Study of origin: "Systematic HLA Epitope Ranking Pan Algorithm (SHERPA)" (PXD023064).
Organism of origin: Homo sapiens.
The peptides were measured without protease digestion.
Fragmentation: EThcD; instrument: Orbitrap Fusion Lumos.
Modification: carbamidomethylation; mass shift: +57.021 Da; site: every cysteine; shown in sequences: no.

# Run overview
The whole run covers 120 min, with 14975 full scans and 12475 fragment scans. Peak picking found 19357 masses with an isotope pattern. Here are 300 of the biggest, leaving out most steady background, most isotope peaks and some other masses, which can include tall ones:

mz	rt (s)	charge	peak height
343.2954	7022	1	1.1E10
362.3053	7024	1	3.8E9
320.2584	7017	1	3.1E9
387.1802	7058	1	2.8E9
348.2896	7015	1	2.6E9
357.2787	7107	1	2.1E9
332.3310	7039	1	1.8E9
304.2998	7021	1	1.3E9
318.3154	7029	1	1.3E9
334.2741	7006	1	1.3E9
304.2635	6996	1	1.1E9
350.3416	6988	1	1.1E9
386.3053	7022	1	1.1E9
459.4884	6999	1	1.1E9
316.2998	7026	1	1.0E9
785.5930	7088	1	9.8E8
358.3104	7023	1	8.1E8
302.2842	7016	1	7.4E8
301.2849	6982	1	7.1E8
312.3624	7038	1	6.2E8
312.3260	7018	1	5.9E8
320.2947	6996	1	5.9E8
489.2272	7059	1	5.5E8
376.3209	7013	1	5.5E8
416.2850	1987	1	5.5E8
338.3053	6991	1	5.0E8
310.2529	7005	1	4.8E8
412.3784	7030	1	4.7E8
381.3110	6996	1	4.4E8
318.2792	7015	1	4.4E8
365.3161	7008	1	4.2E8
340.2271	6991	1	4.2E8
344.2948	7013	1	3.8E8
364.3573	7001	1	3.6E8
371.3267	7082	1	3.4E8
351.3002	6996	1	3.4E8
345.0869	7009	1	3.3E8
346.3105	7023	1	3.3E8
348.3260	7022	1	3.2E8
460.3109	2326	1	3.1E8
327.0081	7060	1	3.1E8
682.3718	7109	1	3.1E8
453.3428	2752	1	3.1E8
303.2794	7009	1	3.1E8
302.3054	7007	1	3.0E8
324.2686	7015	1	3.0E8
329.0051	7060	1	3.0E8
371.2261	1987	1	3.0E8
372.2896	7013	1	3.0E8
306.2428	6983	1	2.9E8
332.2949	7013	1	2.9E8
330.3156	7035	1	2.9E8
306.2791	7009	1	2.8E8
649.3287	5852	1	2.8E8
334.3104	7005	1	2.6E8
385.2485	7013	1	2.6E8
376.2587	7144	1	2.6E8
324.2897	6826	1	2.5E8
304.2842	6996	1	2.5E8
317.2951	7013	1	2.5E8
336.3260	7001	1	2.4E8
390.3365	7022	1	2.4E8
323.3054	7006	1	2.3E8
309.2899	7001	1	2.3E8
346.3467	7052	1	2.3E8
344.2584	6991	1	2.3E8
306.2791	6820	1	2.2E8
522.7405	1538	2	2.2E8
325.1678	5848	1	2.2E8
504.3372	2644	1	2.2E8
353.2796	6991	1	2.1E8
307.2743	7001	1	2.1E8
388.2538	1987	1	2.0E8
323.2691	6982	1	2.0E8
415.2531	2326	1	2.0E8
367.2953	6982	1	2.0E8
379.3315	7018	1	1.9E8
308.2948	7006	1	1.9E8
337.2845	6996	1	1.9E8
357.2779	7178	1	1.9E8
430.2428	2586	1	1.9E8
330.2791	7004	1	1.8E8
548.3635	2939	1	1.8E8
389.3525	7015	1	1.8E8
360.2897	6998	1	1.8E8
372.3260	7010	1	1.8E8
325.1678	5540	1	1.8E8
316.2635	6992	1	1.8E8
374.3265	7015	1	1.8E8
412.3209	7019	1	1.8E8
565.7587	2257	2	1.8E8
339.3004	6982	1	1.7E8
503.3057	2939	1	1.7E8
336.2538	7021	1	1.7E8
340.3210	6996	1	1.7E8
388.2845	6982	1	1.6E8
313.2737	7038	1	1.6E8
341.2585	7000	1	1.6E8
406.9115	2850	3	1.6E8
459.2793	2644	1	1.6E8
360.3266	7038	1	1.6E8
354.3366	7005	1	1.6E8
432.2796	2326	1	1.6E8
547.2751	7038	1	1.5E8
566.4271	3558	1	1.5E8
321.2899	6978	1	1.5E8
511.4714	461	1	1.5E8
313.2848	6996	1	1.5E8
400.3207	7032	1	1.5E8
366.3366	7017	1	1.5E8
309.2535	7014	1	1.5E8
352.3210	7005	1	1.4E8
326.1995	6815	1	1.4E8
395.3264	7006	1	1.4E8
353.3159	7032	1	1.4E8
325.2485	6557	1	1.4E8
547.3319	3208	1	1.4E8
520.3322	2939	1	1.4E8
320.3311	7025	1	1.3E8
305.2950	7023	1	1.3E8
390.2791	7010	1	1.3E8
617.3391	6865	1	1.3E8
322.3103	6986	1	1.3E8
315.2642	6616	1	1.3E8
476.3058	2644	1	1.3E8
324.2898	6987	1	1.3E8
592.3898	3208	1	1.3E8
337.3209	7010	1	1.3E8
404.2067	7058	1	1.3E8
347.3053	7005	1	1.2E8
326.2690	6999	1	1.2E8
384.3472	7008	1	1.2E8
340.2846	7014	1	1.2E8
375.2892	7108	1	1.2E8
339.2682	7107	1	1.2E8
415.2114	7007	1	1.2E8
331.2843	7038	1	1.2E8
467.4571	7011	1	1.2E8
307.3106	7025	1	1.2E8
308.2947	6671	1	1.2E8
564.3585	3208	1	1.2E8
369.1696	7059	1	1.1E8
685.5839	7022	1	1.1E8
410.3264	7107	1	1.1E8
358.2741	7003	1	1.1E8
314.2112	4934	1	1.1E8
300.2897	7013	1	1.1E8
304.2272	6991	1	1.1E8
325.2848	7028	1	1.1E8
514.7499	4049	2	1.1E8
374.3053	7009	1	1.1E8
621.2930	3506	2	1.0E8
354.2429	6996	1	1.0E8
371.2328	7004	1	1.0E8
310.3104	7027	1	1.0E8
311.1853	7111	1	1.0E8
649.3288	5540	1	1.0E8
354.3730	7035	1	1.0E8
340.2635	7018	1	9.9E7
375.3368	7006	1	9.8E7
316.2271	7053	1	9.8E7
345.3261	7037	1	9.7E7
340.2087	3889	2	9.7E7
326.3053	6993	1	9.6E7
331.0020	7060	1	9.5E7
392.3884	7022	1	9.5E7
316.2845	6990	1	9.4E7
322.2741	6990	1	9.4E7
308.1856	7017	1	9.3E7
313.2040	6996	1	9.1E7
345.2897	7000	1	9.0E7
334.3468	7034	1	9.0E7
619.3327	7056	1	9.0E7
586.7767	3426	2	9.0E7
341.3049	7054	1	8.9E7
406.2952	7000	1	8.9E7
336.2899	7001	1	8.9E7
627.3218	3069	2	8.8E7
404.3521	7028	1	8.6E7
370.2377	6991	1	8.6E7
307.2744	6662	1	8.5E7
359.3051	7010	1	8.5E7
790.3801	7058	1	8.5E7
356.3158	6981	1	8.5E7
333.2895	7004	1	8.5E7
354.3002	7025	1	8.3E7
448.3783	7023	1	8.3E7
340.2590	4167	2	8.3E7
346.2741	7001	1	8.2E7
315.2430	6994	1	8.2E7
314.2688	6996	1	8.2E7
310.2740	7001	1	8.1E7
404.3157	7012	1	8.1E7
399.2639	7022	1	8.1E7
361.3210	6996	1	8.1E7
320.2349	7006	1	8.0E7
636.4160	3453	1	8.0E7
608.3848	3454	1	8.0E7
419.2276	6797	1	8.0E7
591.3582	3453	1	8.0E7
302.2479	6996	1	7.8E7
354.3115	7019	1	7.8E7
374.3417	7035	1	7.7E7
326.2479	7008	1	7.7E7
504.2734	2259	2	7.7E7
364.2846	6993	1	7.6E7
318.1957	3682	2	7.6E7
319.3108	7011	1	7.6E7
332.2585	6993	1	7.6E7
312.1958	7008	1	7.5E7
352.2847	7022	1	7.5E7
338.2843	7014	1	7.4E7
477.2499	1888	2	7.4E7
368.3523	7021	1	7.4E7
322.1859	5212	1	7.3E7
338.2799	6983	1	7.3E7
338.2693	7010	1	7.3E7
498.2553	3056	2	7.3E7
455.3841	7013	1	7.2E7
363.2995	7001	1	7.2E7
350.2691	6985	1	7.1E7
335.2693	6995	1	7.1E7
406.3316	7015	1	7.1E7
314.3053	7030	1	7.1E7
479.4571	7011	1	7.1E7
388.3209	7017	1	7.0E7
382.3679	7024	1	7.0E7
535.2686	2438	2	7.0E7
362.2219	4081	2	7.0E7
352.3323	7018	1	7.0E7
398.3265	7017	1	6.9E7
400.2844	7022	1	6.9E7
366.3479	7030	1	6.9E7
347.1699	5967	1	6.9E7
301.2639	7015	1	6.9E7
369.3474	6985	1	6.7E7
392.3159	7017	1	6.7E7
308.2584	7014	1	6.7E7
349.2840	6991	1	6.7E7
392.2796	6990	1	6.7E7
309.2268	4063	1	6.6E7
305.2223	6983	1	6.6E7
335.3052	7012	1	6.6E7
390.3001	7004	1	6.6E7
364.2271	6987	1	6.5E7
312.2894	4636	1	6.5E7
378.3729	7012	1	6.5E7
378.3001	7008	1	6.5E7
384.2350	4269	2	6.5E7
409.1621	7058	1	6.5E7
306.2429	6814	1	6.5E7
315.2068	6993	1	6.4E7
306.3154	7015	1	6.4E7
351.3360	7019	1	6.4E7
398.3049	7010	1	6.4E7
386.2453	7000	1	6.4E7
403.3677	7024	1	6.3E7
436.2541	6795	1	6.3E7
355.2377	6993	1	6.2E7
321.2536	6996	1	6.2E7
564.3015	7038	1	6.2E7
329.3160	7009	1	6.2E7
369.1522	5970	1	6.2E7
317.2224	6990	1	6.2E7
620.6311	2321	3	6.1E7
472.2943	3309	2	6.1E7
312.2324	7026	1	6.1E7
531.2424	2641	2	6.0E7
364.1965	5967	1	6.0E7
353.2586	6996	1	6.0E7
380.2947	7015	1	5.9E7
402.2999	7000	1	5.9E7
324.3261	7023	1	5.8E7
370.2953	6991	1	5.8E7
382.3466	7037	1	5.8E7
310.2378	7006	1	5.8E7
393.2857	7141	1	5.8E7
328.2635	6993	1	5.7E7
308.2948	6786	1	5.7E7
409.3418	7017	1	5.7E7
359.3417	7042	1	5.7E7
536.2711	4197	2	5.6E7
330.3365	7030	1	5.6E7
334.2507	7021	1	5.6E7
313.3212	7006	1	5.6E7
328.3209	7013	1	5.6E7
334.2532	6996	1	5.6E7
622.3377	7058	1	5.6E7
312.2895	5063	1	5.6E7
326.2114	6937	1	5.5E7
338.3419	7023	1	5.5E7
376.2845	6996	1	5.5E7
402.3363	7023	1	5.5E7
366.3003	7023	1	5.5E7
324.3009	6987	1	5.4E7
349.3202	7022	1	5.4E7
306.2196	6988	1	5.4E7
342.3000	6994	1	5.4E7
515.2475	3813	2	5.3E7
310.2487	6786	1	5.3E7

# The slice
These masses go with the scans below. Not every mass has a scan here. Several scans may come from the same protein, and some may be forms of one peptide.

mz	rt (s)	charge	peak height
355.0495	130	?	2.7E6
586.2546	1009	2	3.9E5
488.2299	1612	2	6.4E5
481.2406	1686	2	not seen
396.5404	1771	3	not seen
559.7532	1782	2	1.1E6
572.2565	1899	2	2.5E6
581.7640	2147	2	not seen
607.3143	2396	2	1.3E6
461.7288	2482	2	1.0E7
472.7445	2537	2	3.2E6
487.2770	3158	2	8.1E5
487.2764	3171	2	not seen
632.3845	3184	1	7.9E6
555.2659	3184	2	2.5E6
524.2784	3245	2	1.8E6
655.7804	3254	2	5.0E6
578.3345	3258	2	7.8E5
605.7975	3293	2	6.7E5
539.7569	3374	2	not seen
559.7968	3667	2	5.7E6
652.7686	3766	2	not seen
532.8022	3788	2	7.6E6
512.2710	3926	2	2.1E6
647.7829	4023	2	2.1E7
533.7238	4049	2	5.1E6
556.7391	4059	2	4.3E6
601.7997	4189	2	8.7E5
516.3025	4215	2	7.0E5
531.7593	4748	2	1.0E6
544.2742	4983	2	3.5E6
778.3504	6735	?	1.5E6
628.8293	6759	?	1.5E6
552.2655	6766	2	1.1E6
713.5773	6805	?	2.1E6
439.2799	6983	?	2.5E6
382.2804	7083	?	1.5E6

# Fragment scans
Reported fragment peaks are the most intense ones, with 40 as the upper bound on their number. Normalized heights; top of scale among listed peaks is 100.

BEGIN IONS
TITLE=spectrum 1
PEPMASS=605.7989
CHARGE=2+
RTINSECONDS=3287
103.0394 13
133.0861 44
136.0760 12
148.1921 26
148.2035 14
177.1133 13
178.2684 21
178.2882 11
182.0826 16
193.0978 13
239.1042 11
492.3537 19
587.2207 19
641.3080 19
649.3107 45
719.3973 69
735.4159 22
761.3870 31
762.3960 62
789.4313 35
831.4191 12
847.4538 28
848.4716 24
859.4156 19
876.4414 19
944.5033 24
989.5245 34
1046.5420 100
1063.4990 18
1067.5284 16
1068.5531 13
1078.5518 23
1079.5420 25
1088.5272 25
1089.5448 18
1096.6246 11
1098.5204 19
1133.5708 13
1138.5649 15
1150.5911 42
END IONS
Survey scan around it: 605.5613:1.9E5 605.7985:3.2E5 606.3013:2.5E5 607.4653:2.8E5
Leading candidate: DTMQRLNIGY
Confidence: 99%
Source protein: Dual specificity protein phosphatase 10 (DUSP10, Q9Y6W6)
Peak labels: 182.0826 [y1] | 239.1042 [y2] | 735.4159 [y6] | 719.3973 [z6] | 847.4538 [z7] | 1079.5420 [z9] | 859.4156 [b7] | 649.3107 [c5] | 762.3960 [c6] | 876.4414 [c7] | 989.5245 [c8] | 1046.5420 [c9] | 1078.5518 [y9-NH3] | 848.4716 [z7+H] | 761.3870 [c6-H] | 831.4191 [a7] | 136.0760 [imm(Y)]

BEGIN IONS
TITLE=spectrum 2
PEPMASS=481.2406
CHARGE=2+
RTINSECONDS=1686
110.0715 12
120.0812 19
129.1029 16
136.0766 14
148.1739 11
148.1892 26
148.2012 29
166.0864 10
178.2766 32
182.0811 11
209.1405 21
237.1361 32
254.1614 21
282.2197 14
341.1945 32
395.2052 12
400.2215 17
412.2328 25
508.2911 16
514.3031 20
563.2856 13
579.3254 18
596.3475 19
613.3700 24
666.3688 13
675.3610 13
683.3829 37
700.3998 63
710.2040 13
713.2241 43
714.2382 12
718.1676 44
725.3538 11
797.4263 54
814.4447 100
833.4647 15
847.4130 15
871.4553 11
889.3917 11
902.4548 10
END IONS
Leading candidate: HVSALASNY
Confidence: 99%
Source protein: Multidrug resistance-associated protein 1 (ABCC1, P33527)
Peak labels: 182.0811 [y1] | 725.3538 [y7] | 237.1361 [b2] | 395.2052 [b4] | 508.2911 [b5] | 579.3254 [b6] | 666.3688 [b7] | 254.1614 [c2] | 341.1945 [c3] | 412.2328 [c4] | 596.3475 [c6] | 683.3829 [c7] | 797.4263 [c8] | 209.1405 [a2] | 110.0715 [imm(H)] | 136.0766 [imm(Y)]

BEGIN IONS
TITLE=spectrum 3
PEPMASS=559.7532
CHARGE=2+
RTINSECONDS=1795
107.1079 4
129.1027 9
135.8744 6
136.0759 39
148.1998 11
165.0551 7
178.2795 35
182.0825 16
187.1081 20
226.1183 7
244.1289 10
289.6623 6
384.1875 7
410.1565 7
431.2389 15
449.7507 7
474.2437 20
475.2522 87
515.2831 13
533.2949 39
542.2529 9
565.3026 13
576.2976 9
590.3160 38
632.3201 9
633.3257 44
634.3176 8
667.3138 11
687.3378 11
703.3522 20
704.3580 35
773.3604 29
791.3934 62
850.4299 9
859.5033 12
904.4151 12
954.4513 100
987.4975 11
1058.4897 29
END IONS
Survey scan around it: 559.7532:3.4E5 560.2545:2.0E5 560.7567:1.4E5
Leading candidate: DVDKTGASYY
Confidence: 99%
Source protein: Eukaryotic translation initiation factor 2A (EIF2A, Q9BY44)
Peak labels: 182.0825 [y1] | 904.4151 [y8] | 773.3604 [z7] | 687.3378 [b7] | 475.2522 [c4] | 576.2976 [c5] | 633.3257 [c6] | 704.3580 [c7] | 791.3934 [c8] | 954.4513 [c9] | 542.2529 [b5-NH3] | 474.2437 [c4-H] | 703.3522 [c7-H] | 187.1081 [a2] | 244.1289 [int DK] | 136.0759 [imm(Y)]

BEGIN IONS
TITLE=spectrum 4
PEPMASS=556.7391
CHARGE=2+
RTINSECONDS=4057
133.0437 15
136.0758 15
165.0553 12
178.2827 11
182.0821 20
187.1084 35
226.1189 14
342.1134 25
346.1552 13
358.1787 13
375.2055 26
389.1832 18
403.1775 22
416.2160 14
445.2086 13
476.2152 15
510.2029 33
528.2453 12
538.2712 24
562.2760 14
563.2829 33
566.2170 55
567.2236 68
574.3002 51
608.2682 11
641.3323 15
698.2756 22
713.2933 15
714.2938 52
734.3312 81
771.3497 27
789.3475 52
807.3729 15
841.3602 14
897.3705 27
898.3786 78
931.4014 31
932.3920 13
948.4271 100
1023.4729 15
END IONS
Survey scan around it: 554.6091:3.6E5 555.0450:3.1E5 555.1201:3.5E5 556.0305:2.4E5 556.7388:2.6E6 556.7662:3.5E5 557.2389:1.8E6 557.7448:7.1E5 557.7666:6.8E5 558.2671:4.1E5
Leading candidate: DVPSFGPACY
Confidence: 99%
Source protein: Forkhead box protein N2 (FOXN2, P32314)
Peak labels: 182.0821 [y1] | 342.1134 [y2] | 510.2029 [y4] | 567.2236 [y5] | 714.2938 [y6] | 898.3786 [y8] | 698.2756 [z6] | 931.4014 [b9] | 416.2160 [c4] | 563.2829 [c5] | 948.4271 [c9] | 528.2453 [b5-H2O] | 562.2760 [c5-H] | 187.1084 [a2] | 226.1189 [int GPA] | 389.1832 [int PSFG] | 133.0437 [imm(C(cam))] | 136.0758 [imm(Y)]

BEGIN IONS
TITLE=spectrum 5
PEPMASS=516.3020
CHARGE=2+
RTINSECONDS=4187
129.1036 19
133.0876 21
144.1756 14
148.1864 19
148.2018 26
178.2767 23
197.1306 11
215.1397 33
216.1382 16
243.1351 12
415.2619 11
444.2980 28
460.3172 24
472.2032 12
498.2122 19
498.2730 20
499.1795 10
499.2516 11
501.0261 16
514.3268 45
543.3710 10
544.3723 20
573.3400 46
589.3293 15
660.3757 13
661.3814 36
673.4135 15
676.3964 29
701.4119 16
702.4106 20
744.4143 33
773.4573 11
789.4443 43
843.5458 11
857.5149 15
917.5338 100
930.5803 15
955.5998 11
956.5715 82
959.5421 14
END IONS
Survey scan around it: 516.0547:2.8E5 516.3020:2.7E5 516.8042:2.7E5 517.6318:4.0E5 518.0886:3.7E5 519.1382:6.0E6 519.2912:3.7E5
Leading candidate: EIISEISKL
Confidence: 99%
Source protein: Dedicator of cytokinesis protein 11 (DOCK11, Q5JSL3)
Peak labels: 460.3172 [y4] | 676.3964 [y6] | 444.2980 [z4] | 573.3400 [z5] | 660.3757 [z6] | 773.4573 [z7] | 243.1351 [b2] | 589.3293 [c5] | 702.4106 [c6] | 789.4443 [c7] | 917.5338 [c8] | 661.3814 [z6+H] | 215.1397 [a2]

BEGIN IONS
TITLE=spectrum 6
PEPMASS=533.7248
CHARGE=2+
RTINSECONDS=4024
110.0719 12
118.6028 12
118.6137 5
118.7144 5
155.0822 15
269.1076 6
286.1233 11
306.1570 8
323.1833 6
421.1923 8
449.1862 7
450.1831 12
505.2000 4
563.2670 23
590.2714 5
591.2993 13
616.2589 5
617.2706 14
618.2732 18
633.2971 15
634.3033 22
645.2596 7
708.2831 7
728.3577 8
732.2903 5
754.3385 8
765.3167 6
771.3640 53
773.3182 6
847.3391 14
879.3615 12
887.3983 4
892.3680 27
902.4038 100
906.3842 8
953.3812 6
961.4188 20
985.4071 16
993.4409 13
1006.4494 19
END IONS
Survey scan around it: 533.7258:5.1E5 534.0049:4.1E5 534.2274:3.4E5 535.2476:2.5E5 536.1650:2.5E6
Leading candidate: PGMYPAHMY
Confidence: 99%
Source protein: Class E basic helix-loop-helix protein 40 (BHLHE40, O14503)
Peak labels: 450.1831 [y3] | 618.2732 [y5] | 505.2000 [z4] | 765.3167 [z6] | 953.3812 [z8] | 155.0822 [b2] | 286.1233 [b3] | 449.1862 [b4] | 754.3385 [b7] | 563.2670 [c5] | 634.3033 [c6] | 771.3640 [c7] | 902.4038 [c8] | 633.2971 [c6-H] | 421.1923 [a4] | 269.1076 [int HM] | 306.1570 [int PAH] | 110.0719 [imm(H)]

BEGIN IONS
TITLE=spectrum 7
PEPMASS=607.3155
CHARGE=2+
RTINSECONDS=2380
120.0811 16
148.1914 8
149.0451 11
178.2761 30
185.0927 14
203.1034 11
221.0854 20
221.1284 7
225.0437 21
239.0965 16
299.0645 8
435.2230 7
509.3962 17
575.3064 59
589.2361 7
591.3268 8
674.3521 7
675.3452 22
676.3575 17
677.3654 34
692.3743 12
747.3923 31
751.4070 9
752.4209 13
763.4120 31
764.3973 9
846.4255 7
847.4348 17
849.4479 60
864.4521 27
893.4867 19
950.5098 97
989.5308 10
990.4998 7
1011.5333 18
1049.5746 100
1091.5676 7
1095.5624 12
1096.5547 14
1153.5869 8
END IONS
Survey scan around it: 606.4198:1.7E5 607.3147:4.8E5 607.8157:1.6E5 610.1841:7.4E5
Leading candidate: TTFTATRPGVY
Confidence: 99%
Source protein: Cytochrome c oxidase subunit 2 (MT-CO2, P00403)
Peak labels: 435.2230 [y4] | 591.3268 [y5] | 692.3743 [y6] | 763.4120 [y7] | 864.4521 [y8] | 1011.5333 [y9] | 575.3064 [z5] | 676.3575 [z6] | 747.3923 [z7] | 1096.5547 [z10] | 203.1034 [b2] | 893.4867 [c8] | 950.5098 [c9] | 1049.5746 [c10] | 675.3452 [y6-NH3] | 847.4348 [y8-NH3] | 1095.5624 [y10-NH3] | 677.3654 [z6+H] | 849.4479 [z8+H] | 185.0927 [b2-H2O] | 120.0811 [imm(F)]

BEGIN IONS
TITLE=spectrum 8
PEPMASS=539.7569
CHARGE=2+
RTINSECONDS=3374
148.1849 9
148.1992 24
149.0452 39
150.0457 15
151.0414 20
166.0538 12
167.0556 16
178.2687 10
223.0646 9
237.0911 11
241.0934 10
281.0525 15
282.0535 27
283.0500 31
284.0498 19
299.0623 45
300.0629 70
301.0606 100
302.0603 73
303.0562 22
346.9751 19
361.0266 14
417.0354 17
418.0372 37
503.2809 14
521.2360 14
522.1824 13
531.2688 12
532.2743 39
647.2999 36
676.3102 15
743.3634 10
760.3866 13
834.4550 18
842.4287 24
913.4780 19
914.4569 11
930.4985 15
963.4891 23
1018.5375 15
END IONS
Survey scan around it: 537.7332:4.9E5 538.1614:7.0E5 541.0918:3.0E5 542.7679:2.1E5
Leading candidate: DTIGQDLVAM(ox)
Confidence: 98%
Source protein: Trifunctional purine biosynthetic protein adenosine-3 (GART, P22102)
Peak labels: 166.0538 [y1] | 237.0911 [y2] | 963.4891 [y9] | 676.3102 [z6] | 743.3634 [b7] | 842.4287 [b8] | 913.4780 [b9] | 532.2743 [c5] | 647.2999 [c6] | 760.3866 [c7] | 930.4985 [c9] | 531.2688 [c5-H]

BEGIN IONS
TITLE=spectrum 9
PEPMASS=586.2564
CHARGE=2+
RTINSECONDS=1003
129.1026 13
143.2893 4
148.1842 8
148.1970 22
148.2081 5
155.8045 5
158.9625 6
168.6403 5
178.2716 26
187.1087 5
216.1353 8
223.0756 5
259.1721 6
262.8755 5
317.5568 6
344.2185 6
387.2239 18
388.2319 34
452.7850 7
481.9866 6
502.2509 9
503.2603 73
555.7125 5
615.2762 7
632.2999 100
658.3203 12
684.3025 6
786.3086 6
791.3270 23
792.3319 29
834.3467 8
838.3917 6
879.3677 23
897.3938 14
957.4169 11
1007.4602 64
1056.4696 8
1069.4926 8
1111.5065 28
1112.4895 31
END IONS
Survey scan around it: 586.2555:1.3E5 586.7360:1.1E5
Leading candidate: DVRDECSKY
Confidence: 99%
Source protein: Splicing factor U2AF 65 kDa subunit (U2AF2, P26368)
Peak labels: 957.4169 [y7] | 1056.4696 [y8] | 615.2762 [b5] | 388.2319 [c3] | 503.2603 [c4] | 632.2999 [c5] | 792.3319 [c6] | 879.3677 [c7] | 1007.4602 [c8] | 387.2239 [c3-H] | 502.2509 [c4-H] | 791.3270 [c6-H] | 187.1087 [a2] | 216.1353 [int SK]

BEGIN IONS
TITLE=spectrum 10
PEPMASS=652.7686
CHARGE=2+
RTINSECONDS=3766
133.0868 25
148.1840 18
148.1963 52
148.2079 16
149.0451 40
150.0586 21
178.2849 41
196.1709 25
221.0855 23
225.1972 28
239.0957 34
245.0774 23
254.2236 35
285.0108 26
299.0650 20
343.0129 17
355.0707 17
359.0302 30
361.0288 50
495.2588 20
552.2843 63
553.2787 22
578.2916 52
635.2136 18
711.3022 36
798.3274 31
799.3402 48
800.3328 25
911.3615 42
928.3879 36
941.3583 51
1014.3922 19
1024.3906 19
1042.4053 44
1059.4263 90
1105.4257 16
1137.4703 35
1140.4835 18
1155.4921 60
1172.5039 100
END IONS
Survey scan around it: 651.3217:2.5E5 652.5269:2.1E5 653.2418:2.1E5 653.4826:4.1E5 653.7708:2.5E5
Leading candidate: TVYGGGCSEMLM
Confidence: 99%
Source protein: T-complex protein 1 subunit beta (CCT2, P78371)
Peak labels: 150.0586 [y1] | 941.3583 [y9] | 911.3615 [b9] | 1042.4053 [b10] | 1155.4921 [b11] | 495.2588 [c5] | 552.2843 [c6] | 799.3402 [c8] | 928.3879 [c9] | 1059.4263 [c10] | 1172.5039 [c11] | 1024.3906 [b10-H2O] | 1137.4703 [b11-H2O] | 711.3022 [c7-H]

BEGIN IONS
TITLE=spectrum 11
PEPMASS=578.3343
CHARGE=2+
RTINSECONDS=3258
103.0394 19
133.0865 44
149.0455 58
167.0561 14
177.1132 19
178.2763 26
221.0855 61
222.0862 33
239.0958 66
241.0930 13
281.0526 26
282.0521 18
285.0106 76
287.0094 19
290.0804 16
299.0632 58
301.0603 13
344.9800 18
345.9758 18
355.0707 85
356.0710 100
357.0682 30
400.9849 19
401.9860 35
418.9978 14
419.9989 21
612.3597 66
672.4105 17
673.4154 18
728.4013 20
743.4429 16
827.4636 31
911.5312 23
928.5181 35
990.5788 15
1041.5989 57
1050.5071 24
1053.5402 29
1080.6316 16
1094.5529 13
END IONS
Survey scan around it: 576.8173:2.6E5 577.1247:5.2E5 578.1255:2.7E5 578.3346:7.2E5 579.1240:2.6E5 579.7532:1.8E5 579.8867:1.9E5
Leading candidate: EVAPAKDVTLL
Confidence: 99%
Source protein: Microtubule-associated protein 4 (MAP4, P27816)
Peak labels: 672.4105 [z6] | 743.4429 [z7] | 911.5312 [z9] | 728.4013 [c7] | 827.4636 [c8] | 928.5181 [c9] | 1041.5989 [c10] | 673.4154 [z6+H] | 612.3597 [c6-H]

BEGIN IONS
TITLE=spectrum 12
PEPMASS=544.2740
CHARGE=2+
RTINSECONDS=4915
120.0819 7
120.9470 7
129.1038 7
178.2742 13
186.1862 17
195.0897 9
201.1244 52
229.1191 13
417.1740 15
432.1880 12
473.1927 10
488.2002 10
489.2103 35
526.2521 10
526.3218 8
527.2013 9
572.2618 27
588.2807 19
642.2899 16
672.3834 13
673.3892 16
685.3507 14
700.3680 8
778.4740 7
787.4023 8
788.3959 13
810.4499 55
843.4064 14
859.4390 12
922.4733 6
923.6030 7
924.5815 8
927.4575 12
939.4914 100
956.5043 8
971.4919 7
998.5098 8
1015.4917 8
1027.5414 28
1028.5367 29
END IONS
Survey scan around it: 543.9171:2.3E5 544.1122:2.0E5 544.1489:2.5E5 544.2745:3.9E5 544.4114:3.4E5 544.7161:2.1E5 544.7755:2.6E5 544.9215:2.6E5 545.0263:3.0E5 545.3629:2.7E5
Leading candidate: DIASLVGHEF
Confidence: 99%
Source protein: RILP-like protein 1 (RILPL1, Q5EBL4)
Peak labels: 432.1880 [y3] | 489.2103 [y4] | 588.2807 [y5] | 788.3959 [y7] | 859.4390 [y8] | 473.1927 [z4] | 572.2618 [z5] | 685.3507 [z6] | 843.4064 [z8] | 956.5043 [z9] | 229.1191 [b2] | 922.4733 [b9] | 673.3892 [c7] | 810.4499 [c8] | 939.4914 [c9] | 672.3834 [c7-H] | 201.1244 [a2] | 195.0897 [int GH] | 120.0819 [imm(F)]

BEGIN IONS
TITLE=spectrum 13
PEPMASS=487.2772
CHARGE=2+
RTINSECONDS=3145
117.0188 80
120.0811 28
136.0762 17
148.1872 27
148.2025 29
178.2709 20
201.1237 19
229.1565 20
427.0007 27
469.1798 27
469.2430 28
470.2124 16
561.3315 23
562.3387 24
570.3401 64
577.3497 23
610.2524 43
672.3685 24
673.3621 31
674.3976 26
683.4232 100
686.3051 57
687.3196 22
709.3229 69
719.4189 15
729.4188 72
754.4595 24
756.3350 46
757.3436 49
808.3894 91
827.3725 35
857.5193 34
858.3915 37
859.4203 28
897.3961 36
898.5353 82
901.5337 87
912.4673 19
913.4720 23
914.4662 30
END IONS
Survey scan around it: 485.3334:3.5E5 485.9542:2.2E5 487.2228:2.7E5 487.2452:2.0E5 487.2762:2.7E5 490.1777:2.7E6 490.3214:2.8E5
Leading candidate: EVAPRLAFA
Confidence: 99%
Source protein: Glutathione hydrolase 1 proenzyme (GGT1, P19440) (or a close relative)
Peak labels: 577.3497 [y5] | 674.3976 [y6] | 561.3315 [z5] | 729.4188 [z7] | 570.3401 [c5] | 683.4232 [c6] | 754.4595 [c7] | 901.5337 [c8] | 562.3387 [z5+H] | 719.4189 [b7-H2O] | 201.1237 [a2] | 120.0811 [imm(F)]

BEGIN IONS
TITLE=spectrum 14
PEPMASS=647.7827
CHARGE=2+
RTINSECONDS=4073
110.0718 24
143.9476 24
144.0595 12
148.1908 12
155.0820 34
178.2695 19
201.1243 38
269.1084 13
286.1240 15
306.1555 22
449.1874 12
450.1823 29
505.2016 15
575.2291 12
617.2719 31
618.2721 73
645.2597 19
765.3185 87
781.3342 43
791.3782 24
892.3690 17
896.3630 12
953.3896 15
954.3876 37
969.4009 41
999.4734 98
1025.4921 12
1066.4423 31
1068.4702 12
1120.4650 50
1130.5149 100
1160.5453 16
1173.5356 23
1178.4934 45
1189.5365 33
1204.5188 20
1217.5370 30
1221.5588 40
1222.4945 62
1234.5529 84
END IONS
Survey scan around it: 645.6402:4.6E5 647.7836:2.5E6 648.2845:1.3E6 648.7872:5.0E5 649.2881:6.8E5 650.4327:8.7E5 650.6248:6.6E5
Against scan 6, this peptide measures about 228.12 Da heavier. Recurring here: that scan's y3, y5, z4, z6 and z8. Shifted by that mass: that scan's c5 to 791.3782 (c7 here), c7 to 999.4734 (c9 here), c8 to 1130.5149 (c10 here).
Leading candidate: DLPGMYPAHMY
Confidence: 99%
Source protein: Class E basic helix-loop-helix protein 40 (BHLHE40, O14503)
Peak labels: 450.1823 [y3] | 618.2721 [y5] | 781.3342 [y6] | 969.4009 [y8] | 1066.4423 [y9] | 505.2016 [z4] | 765.3185 [z6] | 896.3630 [z7] | 953.3896 [z8] | 791.3782 [c7] | 999.4734 [c9] | 1130.5149 [c10] | 954.3876 [z8+H] | 201.1243 [a2] | 155.0820 [int PG] | 269.1084 [int HM] | 286.1240 [int PGM] | 306.1555 [int PAH] | 449.1874 [int PGMY] | 110.0718 [imm(H)]

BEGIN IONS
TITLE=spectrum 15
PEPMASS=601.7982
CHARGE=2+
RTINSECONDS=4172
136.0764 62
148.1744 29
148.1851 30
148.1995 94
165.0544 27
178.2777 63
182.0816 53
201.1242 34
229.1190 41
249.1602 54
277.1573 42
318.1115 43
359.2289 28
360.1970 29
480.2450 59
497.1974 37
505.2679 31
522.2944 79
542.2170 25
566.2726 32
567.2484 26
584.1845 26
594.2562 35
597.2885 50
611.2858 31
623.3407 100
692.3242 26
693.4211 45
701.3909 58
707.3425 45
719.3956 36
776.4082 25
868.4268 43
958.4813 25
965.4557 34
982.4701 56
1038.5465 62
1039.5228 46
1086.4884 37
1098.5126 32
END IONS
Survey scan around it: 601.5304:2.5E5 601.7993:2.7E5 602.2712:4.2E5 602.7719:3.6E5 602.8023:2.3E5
Leading candidate: EVLYTIGTGSY
Confidence: 99%
Source protein: Serine/threonine-protein kinase Nek2 (NEK2, P51955)
Peak labels: 182.0816 [y1] | 597.2885 [y6] | 229.1190 [b2] | 505.2679 [b4] | 719.3956 [b6] | 359.2289 [c3] | 522.2944 [c4] | 623.3407 [c5] | 1038.5465 [c10] | 701.3909 [b6-H2O] | 201.1242 [a2] | 136.0764 [imm(Y)]

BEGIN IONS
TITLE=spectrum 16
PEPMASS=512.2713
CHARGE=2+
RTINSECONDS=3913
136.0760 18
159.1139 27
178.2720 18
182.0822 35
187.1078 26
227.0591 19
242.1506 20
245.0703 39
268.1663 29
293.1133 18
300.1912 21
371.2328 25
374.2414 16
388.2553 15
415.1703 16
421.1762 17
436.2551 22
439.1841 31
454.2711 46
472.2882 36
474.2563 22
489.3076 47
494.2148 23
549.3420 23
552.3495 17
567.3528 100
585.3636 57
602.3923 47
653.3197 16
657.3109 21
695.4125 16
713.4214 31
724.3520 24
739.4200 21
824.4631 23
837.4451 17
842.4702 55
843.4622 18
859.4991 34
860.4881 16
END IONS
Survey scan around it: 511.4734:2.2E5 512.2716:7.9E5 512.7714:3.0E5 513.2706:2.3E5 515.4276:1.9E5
Leading candidate: SVIATIQEY
Confidence: 99%
Source protein: Nesprin-3 (SYNE3, Q6ZMZ3)
Peak labels: 182.0822 [y1] | 439.1841 [y3] | 653.3197 [y5] | 724.3520 [y6] | 837.4451 [y7] | 187.1078 [b2] | 300.1912 [b3] | 371.2328 [b4] | 472.2882 [b5] | 585.3636 [b6] | 713.4214 [b7] | 842.4702 [b8] | 388.2553 [c4] | 489.3076 [c5] | 602.3923 [c6] | 859.4991 [c8] | 293.1133 [y2-H2O] | 421.1762 [y3-H2O] | 454.2711 [b5-H2O] | 567.3528 [b6-H2O] | 695.4125 [b7-H2O] | 824.4631 [b8-H2O] | 159.1139 [a2] | 242.1506 [int IQ] | 136.0760 [imm(Y)]

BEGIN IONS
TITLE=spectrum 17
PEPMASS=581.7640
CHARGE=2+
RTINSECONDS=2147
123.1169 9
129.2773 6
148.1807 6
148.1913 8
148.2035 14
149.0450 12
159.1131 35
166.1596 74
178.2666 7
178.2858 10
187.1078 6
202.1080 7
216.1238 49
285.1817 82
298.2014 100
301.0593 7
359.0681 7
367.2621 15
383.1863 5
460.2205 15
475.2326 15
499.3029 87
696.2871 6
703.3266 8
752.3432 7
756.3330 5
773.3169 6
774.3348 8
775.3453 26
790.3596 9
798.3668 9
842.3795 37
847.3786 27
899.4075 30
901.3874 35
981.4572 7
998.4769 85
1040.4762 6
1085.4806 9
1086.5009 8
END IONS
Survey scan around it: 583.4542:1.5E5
Leading candidate: SVEGSPMHGVY
Confidence: 99%
Source protein: Hepatocyte growth factor-regulated tyrosine kinase substrate (HGS, O14964)
Peak labels: 475.2326 [y4] | 703.3266 [y6] | 790.3596 [y7] | 847.3786 [y8] | 774.3348 [z7] | 187.1078 [b2] | 981.4572 [b10] | 842.3795 [c8] | 899.4075 [c9] | 998.4769 [c10] | 460.2205 [z4+H] | 775.3453 [z7+H] | 159.1131 [a2]

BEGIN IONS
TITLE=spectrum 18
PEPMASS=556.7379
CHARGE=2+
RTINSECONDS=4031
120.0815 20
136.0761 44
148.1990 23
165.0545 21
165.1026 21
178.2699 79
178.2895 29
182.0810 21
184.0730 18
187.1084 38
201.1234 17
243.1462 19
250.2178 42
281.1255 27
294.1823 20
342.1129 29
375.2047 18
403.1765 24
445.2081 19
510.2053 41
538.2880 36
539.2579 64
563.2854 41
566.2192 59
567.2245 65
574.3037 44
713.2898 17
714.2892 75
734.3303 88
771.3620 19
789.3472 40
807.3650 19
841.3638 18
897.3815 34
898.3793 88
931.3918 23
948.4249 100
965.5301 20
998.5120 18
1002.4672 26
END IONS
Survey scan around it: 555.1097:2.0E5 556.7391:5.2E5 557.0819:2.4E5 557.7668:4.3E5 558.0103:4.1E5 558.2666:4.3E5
The same precursor as scan 4 and at about the same time. Shared peaks include scan 4's c5, c9, y1, y2, y4, y5, y6 and y8.
Leading candidate: DVPSFGPACY
Confidence: 99%
Source protein: Forkhead box protein N2 (FOXN2, P32314)
Peak labels: 182.0810 [y1] | 342.1129 [y2] | 510.2053 [y4] | 567.2245 [y5] | 714.2892 [y6] | 898.3793 [y8] | 771.3620 [b8] | 931.3918 [b9] | 563.2854 [c5] | 948.4249 [c9] | 187.1084 [a2] | 120.0815 [imm(F)] | 136.0761 [imm(Y)]

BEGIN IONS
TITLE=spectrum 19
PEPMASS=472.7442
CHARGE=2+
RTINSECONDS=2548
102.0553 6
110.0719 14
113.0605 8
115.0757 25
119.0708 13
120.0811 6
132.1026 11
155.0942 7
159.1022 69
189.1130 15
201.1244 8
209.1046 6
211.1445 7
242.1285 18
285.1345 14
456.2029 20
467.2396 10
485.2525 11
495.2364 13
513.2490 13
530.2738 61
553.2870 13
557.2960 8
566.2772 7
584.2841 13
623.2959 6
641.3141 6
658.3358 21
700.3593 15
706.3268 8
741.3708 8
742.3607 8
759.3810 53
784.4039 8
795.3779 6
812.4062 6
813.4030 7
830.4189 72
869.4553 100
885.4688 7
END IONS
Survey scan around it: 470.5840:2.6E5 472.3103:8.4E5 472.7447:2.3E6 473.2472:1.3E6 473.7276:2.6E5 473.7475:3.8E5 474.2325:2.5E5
Leading candidate: EVFHAGTAL
Confidence: 99%
Source protein: Trifunctional purine biosynthetic protein adenosine-3 (GART, P22102)
Peak labels: 132.1026 [y1] | 553.2870 [z6] | 700.3593 [z7] | 513.2490 [b4] | 584.2841 [b5] | 641.3141 [b6] | 742.3607 [b7] | 813.4030 [b8] | 530.2738 [c4] | 658.3358 [c6] | 759.3810 [c7] | 830.4189 [c8] | 495.2364 [b4-H2O] | 566.2772 [b5-H2O] | 623.2959 [b6-H2O] | 795.3779 [b8-H2O] | 102.0553 [a1] | 201.1244 [a2] | 485.2525 [a4] | 209.1046 [int HA] | 285.1345 [int FH] | 110.0719 [imm(H)] | 120.0811 [imm(F)]

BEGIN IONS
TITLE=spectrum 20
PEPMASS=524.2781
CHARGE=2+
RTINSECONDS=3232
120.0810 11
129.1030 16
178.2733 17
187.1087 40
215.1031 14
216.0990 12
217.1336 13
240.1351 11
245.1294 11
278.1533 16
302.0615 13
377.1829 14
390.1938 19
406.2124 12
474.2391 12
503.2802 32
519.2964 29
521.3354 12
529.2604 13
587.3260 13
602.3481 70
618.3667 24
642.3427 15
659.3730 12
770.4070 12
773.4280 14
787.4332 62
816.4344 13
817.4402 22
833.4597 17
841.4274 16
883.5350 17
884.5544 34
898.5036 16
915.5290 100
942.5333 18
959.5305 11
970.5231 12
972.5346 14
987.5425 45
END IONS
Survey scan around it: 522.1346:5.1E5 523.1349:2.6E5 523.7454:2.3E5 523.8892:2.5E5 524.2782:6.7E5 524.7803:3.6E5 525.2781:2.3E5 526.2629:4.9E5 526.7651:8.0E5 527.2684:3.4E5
Leading candidate: DVTNVIQKM
Confidence: 99%
Source protein: Importin-8 (IPO8, O15397)
Peak labels: 278.1533 [y2] | 406.2124 [y3] | 519.2964 [y4] | 618.3667 [y5] | 833.4597 [y7] | 390.1938 [z3] | 503.2802 [z4] | 602.3481 [z5] | 817.4402 [z7] | 215.1031 [b2] | 529.2604 [b5] | 642.3427 [b6] | 770.4070 [b7] | 898.5036 [b8] | 659.3730 [c6] | 787.4332 [c7] | 915.5290 [c8] | 816.4344 [y7-NH3] | 187.1087 [a2] | 216.0990 [int TN]

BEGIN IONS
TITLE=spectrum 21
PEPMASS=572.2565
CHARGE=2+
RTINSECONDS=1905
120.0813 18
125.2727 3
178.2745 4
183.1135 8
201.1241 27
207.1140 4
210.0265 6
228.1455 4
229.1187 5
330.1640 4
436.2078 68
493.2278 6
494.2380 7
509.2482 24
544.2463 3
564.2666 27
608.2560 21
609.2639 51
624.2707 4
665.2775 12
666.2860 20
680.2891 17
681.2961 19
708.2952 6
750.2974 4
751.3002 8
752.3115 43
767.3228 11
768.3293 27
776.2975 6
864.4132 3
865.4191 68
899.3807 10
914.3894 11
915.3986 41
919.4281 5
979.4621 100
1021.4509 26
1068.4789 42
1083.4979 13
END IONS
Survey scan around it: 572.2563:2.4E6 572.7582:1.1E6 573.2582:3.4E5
Leading candidate: EVFSGDGRNY
Confidence: 99%
Source protein: WD repeat and FYVE domain-containing protein 3 (WDFY3, Q8IZQ1)
Peak labels: 509.2482 [y4] | 624.2707 [y5] | 681.2961 [y6] | 768.3293 [y7] | 915.3986 [y8] | 436.2078 [z3] | 493.2278 [z4] | 608.2560 [z5] | 665.2775 [z6] | 752.3115 [z7] | 899.3807 [z8] | 229.1187 [b2] | 865.4191 [c8] | 979.4621 [c9] | 751.3002 [y7-NH3] | 494.2380 [z4+H] | 609.2639 [z5+H] | 666.2860 [z6+H] | 864.4132 [c8-H] | 201.1241 [a2] | 120.0813 [imm(F)]

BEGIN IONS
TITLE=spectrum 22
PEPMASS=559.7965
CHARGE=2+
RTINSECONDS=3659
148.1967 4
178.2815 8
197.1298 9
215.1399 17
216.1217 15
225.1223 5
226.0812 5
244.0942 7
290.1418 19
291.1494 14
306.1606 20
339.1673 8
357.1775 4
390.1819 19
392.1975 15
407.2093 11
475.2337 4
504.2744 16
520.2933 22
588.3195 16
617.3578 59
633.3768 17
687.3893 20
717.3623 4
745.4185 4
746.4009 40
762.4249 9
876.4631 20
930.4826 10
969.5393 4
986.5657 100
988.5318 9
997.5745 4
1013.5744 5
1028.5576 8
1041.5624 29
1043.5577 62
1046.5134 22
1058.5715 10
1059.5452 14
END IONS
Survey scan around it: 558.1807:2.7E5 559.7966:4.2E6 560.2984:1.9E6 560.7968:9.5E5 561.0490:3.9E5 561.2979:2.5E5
Leading candidate: ELNEIITRM
Confidence: 99%
Source protein: Serine/threonine-protein kinase Nek2 (NEK2, P51955)
Peak labels: 306.1606 [y2] | 407.2093 [y3] | 520.2933 [y4] | 633.3768 [y5] | 762.4249 [y6] | 876.4631 [y7] | 290.1418 [z2] | 504.2744 [z4] | 617.3578 [z5] | 746.4009 [z6] | 357.1775 [b3] | 969.5393 [b8] | 986.5657 [c8] | 390.1819 [y3-NH3] | 291.1494 [z2+H] | 392.1975 [z3+H] | 225.1223 [b2-H2O] | 339.1673 [b3-H2O] | 215.1399 [a2] | 226.0812 [int NE-H2O] | 244.0942 [int NE]

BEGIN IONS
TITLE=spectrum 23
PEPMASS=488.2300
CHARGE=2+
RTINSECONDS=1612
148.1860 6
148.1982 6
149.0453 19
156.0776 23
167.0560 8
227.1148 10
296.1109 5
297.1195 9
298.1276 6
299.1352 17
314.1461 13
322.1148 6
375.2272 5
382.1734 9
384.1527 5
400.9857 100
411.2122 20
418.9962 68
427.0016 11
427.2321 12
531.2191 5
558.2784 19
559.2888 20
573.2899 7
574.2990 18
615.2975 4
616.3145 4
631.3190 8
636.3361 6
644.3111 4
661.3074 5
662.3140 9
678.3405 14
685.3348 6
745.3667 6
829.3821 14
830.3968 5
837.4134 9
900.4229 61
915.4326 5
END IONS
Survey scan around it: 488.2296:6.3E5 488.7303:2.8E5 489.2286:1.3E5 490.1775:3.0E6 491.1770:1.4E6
Leading candidate: ETNGFISAH
Confidence: 99%
Source protein: Mesoderm induction early response protein 3 (MIER3, Q7Z3K6)
Peak labels: 156.0776 [y1] | 227.1148 [y2] | 314.1461 [y3] | 427.2321 [y4] | 574.2990 [y5] | 631.3190 [y6] | 745.3667 [y7] | 298.1276 [z3] | 411.2122 [z4] | 558.2784 [z5] | 615.2975 [z6] | 830.3968 [z8] | 662.3140 [b6] | 837.4134 [c8] | 829.3821 [y8-NH3] | 299.1352 [z3+H] | 559.2888 [z5+H] | 616.3145 [z6+H] | 384.1527 [b4-H2O] | 531.2191 [b5-H2O] | 644.3111 [b6-H2O]

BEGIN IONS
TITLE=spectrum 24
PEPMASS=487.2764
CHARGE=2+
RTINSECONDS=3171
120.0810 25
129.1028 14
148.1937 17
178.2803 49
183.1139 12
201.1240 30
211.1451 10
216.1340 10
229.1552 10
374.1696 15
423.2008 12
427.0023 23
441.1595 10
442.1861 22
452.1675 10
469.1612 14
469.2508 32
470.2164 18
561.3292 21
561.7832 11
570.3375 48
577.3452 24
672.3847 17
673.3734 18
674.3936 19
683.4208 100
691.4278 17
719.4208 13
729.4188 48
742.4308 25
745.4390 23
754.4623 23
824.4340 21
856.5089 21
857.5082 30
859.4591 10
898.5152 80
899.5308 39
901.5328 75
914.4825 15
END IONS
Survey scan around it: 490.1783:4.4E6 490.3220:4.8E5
Same precursor as scan 13 and at about the same time. The peaks in common include scan 13's c5, c6, c7, c8, y5, y6, z5 and z7.
Leading candidate: EVAPRLAFA
Confidence: 99%
Source protein: Glutathione hydrolase 1 proenzyme (GGT1, P19440) (or a close relative)
Peak labels: 577.3452 [y5] | 674.3936 [y6] | 745.4390 [y7] | 561.3292 [z5] | 729.4188 [z7] | 570.3375 [c5] | 683.4208 [c6] | 754.4623 [c7] | 901.5328 [c8] | 719.4208 [b7-H2O] | 201.1240 [a2] | 120.0810 [imm(F)]

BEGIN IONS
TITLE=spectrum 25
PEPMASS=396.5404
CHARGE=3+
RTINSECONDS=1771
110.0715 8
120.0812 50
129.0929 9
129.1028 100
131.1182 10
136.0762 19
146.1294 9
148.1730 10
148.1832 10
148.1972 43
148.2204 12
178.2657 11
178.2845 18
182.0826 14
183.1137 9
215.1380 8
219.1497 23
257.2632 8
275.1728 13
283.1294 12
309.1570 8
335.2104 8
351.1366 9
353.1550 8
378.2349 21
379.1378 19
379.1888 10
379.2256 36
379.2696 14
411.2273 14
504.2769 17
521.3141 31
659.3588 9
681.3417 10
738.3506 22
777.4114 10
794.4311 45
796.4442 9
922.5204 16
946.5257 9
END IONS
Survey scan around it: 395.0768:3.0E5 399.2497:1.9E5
Leading candidate: FVKECIKTY
Confidence: 95%
Source protein: Dedicator of cytokinesis protein 11 (DOCK11, Q5JSL3)
Peak labels: 182.0826 [y1] | 283.1294 [y2] | 411.2273 [y3] | 504.2769 [b4] | 777.4114 [b6] | 521.3141 [c4] | 681.3417 [c5] | 794.4311 [c6] | 922.5204 [c7] | 219.1497 [a2] | 120.0812 [imm(F)] | 136.0762 [imm(Y)]

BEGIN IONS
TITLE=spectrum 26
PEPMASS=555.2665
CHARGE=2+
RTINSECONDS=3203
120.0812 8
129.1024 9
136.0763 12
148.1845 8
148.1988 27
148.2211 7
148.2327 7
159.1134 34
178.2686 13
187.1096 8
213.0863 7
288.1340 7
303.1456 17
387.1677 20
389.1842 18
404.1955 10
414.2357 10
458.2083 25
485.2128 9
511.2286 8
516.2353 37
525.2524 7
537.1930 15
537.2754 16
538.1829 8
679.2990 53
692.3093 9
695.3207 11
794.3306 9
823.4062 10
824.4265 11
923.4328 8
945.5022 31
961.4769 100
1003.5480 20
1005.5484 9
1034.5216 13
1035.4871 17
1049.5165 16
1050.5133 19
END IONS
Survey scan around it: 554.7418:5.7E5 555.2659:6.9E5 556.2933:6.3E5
Leading candidate: SVIDYQTHF
Confidence: 99%
Source protein: Transmembrane emp24 domain-containing protein 7 (TMED7, Q9Y3B3)
Peak labels: 303.1456 [y2] | 404.1955 [y3] | 695.3207 [y5] | 923.4328 [y7] | 516.2353 [z4] | 679.2990 [z5] | 794.3306 [z6] | 187.1096 [b2] | 824.4265 [c7] | 961.4769 [c8] | 288.1340 [z2+H] | 389.1842 [z3+H] | 159.1134 [a2] | 120.0812 [imm(F)] | 136.0763 [imm(Y)]

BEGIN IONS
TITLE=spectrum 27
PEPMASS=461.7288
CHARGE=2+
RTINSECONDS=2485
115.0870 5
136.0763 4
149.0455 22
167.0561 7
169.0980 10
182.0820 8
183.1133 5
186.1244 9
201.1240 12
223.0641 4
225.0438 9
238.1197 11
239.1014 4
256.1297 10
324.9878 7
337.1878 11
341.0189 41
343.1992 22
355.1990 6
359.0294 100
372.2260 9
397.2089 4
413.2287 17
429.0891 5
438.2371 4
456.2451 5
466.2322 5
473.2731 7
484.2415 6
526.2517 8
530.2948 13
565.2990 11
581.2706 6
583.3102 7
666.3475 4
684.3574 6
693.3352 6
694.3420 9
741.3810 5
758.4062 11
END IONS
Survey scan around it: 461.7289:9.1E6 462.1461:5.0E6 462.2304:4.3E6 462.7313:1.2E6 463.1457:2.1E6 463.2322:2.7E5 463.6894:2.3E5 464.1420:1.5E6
Leading candidate: EVPASVTGY
Confidence: 90%
Other contenders: APEVSVTGY - 5%
Another sequence also explains some of the peaks.
Source protein: Alpha-adducin (ADD1, P35611)
Peak labels (best match): 182.0820 [y1] | 239.1014 [y2] | 526.2517 [y5] | 694.3420 [y7] | 581.2706 [z6] | 397.2089 [b4] | 484.2415 [b5] | 583.3102 [b6] | 684.3574 [b7] | 741.3810 [b8] | 343.1992 [c3] | 758.4062 [c8] | 466.2322 [b5-H2O] | 565.2990 [b6-H2O] | 666.3475 [b7-H2O] | 413.2287 [c4-H] | 201.1240 [a2] | 456.2451 [a5] | 238.1197 [int PAS-H2O] | 256.1297 [int PAS] | 355.1990 [int VPAS] | 136.0763 [imm(Y)]

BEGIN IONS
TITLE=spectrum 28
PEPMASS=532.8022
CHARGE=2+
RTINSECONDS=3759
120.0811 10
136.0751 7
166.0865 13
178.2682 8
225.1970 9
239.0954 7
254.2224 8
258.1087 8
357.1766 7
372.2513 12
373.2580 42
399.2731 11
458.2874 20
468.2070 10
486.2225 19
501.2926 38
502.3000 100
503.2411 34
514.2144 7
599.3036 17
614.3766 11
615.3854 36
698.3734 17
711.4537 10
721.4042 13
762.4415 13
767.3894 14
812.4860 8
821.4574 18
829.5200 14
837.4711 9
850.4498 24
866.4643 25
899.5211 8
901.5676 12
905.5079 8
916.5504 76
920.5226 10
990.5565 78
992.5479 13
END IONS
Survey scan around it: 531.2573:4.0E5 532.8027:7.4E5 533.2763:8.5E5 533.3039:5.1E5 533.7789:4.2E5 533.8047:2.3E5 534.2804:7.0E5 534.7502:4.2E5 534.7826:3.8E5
Leading candidate: QVKELLTSF
Confidence: 99%
Source protein: Splicing factor U2AF 65 kDa subunit (U2AF2, P26368)
Peak labels: 166.0865 [y1] | 837.4711 [y7] | 821.4574 [z7] | 920.5226 [z8] | 711.4537 [b6] | 812.4860 [b7] | 899.5211 [b8] | 373.2580 [c3] | 502.3000 [c4] | 615.3854 [c5] | 829.5200 [c7] | 916.5504 [c8] | 372.2513 [c3-H] | 501.2926 [c4-H] | 614.3766 [c5-H] | 120.0811 [imm(F)]
Probably co-isolated: EVQEIVSVY (2+), giving 357.1766 [b3] | 486.2225 [b4] | 599.3036 [b5] | 698.3734 [b6]

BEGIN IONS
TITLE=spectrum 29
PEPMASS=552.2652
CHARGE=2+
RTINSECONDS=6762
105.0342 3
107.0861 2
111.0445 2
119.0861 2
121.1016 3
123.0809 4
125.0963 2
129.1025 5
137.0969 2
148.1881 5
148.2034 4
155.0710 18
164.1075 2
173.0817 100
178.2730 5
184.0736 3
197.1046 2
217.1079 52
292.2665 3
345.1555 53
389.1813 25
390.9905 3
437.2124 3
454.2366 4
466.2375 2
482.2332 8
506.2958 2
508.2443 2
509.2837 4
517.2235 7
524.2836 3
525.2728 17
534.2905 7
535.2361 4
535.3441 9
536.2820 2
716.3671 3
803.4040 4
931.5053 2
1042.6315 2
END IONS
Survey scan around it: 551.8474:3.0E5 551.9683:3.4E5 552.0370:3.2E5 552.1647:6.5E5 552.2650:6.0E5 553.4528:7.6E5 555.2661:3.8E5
Leading candidate: none found

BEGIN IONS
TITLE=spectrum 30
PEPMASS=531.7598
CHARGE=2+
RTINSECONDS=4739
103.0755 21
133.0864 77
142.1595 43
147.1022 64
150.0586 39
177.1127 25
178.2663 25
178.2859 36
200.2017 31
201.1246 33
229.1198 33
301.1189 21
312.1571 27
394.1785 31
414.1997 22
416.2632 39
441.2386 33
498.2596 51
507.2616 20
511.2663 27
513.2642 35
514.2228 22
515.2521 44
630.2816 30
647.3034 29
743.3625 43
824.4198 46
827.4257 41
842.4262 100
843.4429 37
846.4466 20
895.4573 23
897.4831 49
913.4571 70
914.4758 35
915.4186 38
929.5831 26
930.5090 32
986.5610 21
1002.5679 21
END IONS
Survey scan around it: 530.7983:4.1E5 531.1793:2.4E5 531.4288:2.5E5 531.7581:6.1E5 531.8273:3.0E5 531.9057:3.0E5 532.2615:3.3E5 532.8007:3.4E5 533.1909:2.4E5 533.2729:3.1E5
Relative to scan 8, the neutral mass is about 15.99 Da lighter. Shared peaks include that scan's b7, b8, b9, c6 and c9. Shifted by that mass: scan 8's y1 to 150.0586.
Leading candidate: DTIGQDLVAM
Confidence: 99%
Source protein: Trifunctional purine biosynthetic protein adenosine-3 (GART, P22102)
Peak labels: 150.0586 [y1] | 846.4466 [y8] | 515.2521 [b5] | 630.2816 [b6] | 743.3625 [b7] | 842.4262 [b8] | 913.4571 [b9] | 647.3034 [c6] | 930.5090 [c9] | 312.1571 [b3-H2O] | 824.4198 [b8-H2O] | 895.4573 [b9-H2O] | 301.1189 [int GQD] | 414.1997 [int IGQD]

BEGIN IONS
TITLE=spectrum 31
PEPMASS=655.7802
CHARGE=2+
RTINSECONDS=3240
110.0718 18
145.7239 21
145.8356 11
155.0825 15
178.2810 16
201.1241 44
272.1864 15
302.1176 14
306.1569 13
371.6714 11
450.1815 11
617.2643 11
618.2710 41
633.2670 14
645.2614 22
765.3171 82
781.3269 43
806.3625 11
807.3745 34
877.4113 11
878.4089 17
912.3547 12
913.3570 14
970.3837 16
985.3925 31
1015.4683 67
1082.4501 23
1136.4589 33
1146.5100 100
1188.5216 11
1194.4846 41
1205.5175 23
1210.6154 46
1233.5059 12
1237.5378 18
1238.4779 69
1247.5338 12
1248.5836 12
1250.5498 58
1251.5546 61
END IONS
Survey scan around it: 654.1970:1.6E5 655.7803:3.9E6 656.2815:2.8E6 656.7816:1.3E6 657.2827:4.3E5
Compared with scan 14, this peptide measures about 16.00 Da heavier. Recurring here: that scan's y3, y5 and z6. Shifted by that mass: scan 14's c7 to 807.3745, c9 to 1015.4683, c10 to 1146.5100, y8 to 985.3925, y9 to 1082.4501.
Leading candidate: DLPGM(ox)YPAHMY
Confidence: 99%
Source protein: Class E basic helix-loop-helix protein 40 (BHLHE40, O14503)
Peak labels: 450.1815 [y3] | 618.2710 [y5] | 985.3925 [y8] | 1082.4501 [y9] | 765.3171 [z6] | 912.3547 [z7] | 807.3745 [c7] | 878.4089 [c8] | 1015.4683 [c9] | 1146.5100 [c10] | 913.3570 [z7+H] | 970.3837 [z8+H] | 806.3625 [c7-H] | 201.1241 [a2] | 155.0825 [int PG] | 302.1176 [int PGM(ox)] | 306.1569 [int PAH] | 633.2670 [int PGM(ox)YPA] | 110.0718 [imm(H)]

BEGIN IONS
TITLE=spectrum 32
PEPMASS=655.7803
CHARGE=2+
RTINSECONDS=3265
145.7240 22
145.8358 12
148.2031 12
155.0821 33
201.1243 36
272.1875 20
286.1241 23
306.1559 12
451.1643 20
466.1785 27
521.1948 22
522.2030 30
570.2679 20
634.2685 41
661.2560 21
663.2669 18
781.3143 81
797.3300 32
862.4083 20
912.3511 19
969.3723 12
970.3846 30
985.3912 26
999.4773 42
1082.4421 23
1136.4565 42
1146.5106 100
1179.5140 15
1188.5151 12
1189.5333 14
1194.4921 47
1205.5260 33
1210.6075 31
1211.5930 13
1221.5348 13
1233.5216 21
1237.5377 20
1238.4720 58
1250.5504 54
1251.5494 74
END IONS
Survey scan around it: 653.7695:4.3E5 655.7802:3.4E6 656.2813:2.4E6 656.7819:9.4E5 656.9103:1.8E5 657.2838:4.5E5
Same precursor as scan 31 and at about the same time. A modification may sit on another residue here, which would move the fragments between the two sites. The peaks in common include that scan's c10, y8, y9 and z7.
Leading candidate: DLPGMYPAHM(ox)Y
Confidence: 99%
Source protein: Class E basic helix-loop-helix protein 40 (BHLHE40, O14503)
Peak labels: 466.1785 [y3] | 634.2685 [y5] | 797.3300 [y6] | 985.3912 [y8] | 1082.4421 [y9] | 521.1948 [z4] | 781.3143 [z6] | 912.3511 [z7] | 969.3723 [z8] | 1179.5140 [z10] | 862.4083 [c8] | 999.4773 [c9] | 1146.5106 [c10] | 570.2679 [y5-CH4SO] | 451.1643 [z3+H] | 522.2030 [z4+H] | 970.3846 [z8+H] | 201.1243 [a2] | 155.0821 [int PG] | 286.1241 [int PGM] | 306.1559 [int PAH]

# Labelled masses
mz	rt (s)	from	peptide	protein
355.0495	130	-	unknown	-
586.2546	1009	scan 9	DVRDECSKY	U2AF2
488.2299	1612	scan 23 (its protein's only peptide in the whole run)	ETNGFISAH	MIER3 (rests on one peptide)
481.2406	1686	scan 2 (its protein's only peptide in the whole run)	HVSALASNY	ABCC1 (rests on one peptide)
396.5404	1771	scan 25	FVKECIKTY	DOCK11
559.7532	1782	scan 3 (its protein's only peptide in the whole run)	DVDKTGASYY	EIF2A (rests on one peptide)
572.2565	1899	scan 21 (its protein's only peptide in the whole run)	EVFSGDGRNY	WDFY3 (rests on one peptide)
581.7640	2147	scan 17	SVEGSPMHGVY	HGS
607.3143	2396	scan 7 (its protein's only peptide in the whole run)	TTFTATRPGVY	MT-CO2 (rests on one peptide)
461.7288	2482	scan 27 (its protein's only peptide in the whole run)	EVPASVTGY	ADD1 (rests on one peptide)
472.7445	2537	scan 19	EVFHAGTAL	GART
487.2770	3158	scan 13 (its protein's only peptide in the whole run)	EVAPRLAFA	GGT1 (or a close relative) (rests on one peptide)
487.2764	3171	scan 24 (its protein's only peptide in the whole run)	EVAPRLAFA	GGT1 (or a close relative) (rests on one peptide)
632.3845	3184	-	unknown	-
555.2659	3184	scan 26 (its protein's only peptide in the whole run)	SVIDYQTHF	TMED7 (rests on one peptide)
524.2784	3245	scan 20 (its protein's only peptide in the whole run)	DVTNVIQKM	IPO8 (rests on one peptide)
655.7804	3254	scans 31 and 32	DLPGMYPAHM(ox)Y	BHLHE40
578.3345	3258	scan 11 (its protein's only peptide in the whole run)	EVAPAKDVTLL	MAP4 (rests on one peptide)
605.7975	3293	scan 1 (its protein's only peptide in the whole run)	DTMQRLNIGY	DUSP10 (rests on one peptide)
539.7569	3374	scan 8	DTIGQDLVAM(ox)	GART
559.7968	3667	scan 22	ELNEIITRM	NEK2
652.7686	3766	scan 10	TVYGGGCSEMLM	CCT2
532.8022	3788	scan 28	QVKELLTSF	U2AF2
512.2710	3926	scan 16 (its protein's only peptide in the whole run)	SVIATIQEY	SYNE3 (rests on one peptide)
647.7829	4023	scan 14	DLPGMYPAHMY	BHLHE40
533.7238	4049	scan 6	PGMYPAHMY	BHLHE40
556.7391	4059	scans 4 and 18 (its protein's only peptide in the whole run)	DVPSFGPACY	FOXN2 (rests on one peptide)
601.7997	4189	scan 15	EVLYTIGTGSY	NEK2
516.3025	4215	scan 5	EIISEISKL	DOCK11
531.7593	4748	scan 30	DTIGQDLVAM	GART
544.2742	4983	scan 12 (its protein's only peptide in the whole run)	DIASLVGHEF	RILPL1 (rests on one peptide)
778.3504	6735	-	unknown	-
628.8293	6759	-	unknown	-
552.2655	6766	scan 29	unknown	-
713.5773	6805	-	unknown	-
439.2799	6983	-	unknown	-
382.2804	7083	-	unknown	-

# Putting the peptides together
- Scans 5 and 25: 2 peptides of Dedicator of cytokinesis protein 11 (DOCK11, Q5JSL3). These scans cover residues 100-108 and 1713-1721 of its 2073 residues.
- Scans 6, 14, 31 and 32: 2 peptides of Class E basic helix-loop-helix protein 40 (BHLHE40, O14503). These scans cover residues 24-34 of its 412 residues.
- Scans 8, 19 and 30: 2 peptides of Trifunctional purine biosynthetic protein adenosine-3 (GART, P22102). These scans cover residues 366-374 and 510-519 of its 1010 residues.
- Scans 9 and 28: 2 peptides of Splicing factor U2AF 65 kDa subunit (U2AF2, P26368). These scans cover residues 274-282 and 401-409 of its 475 residues.
- Scans 15 and 22: 2 peptides of Serine/threonine-protein kinase Nek2 (NEK2, P51955). These scans cover residues 9-19 and 243-251 of its 445 residues.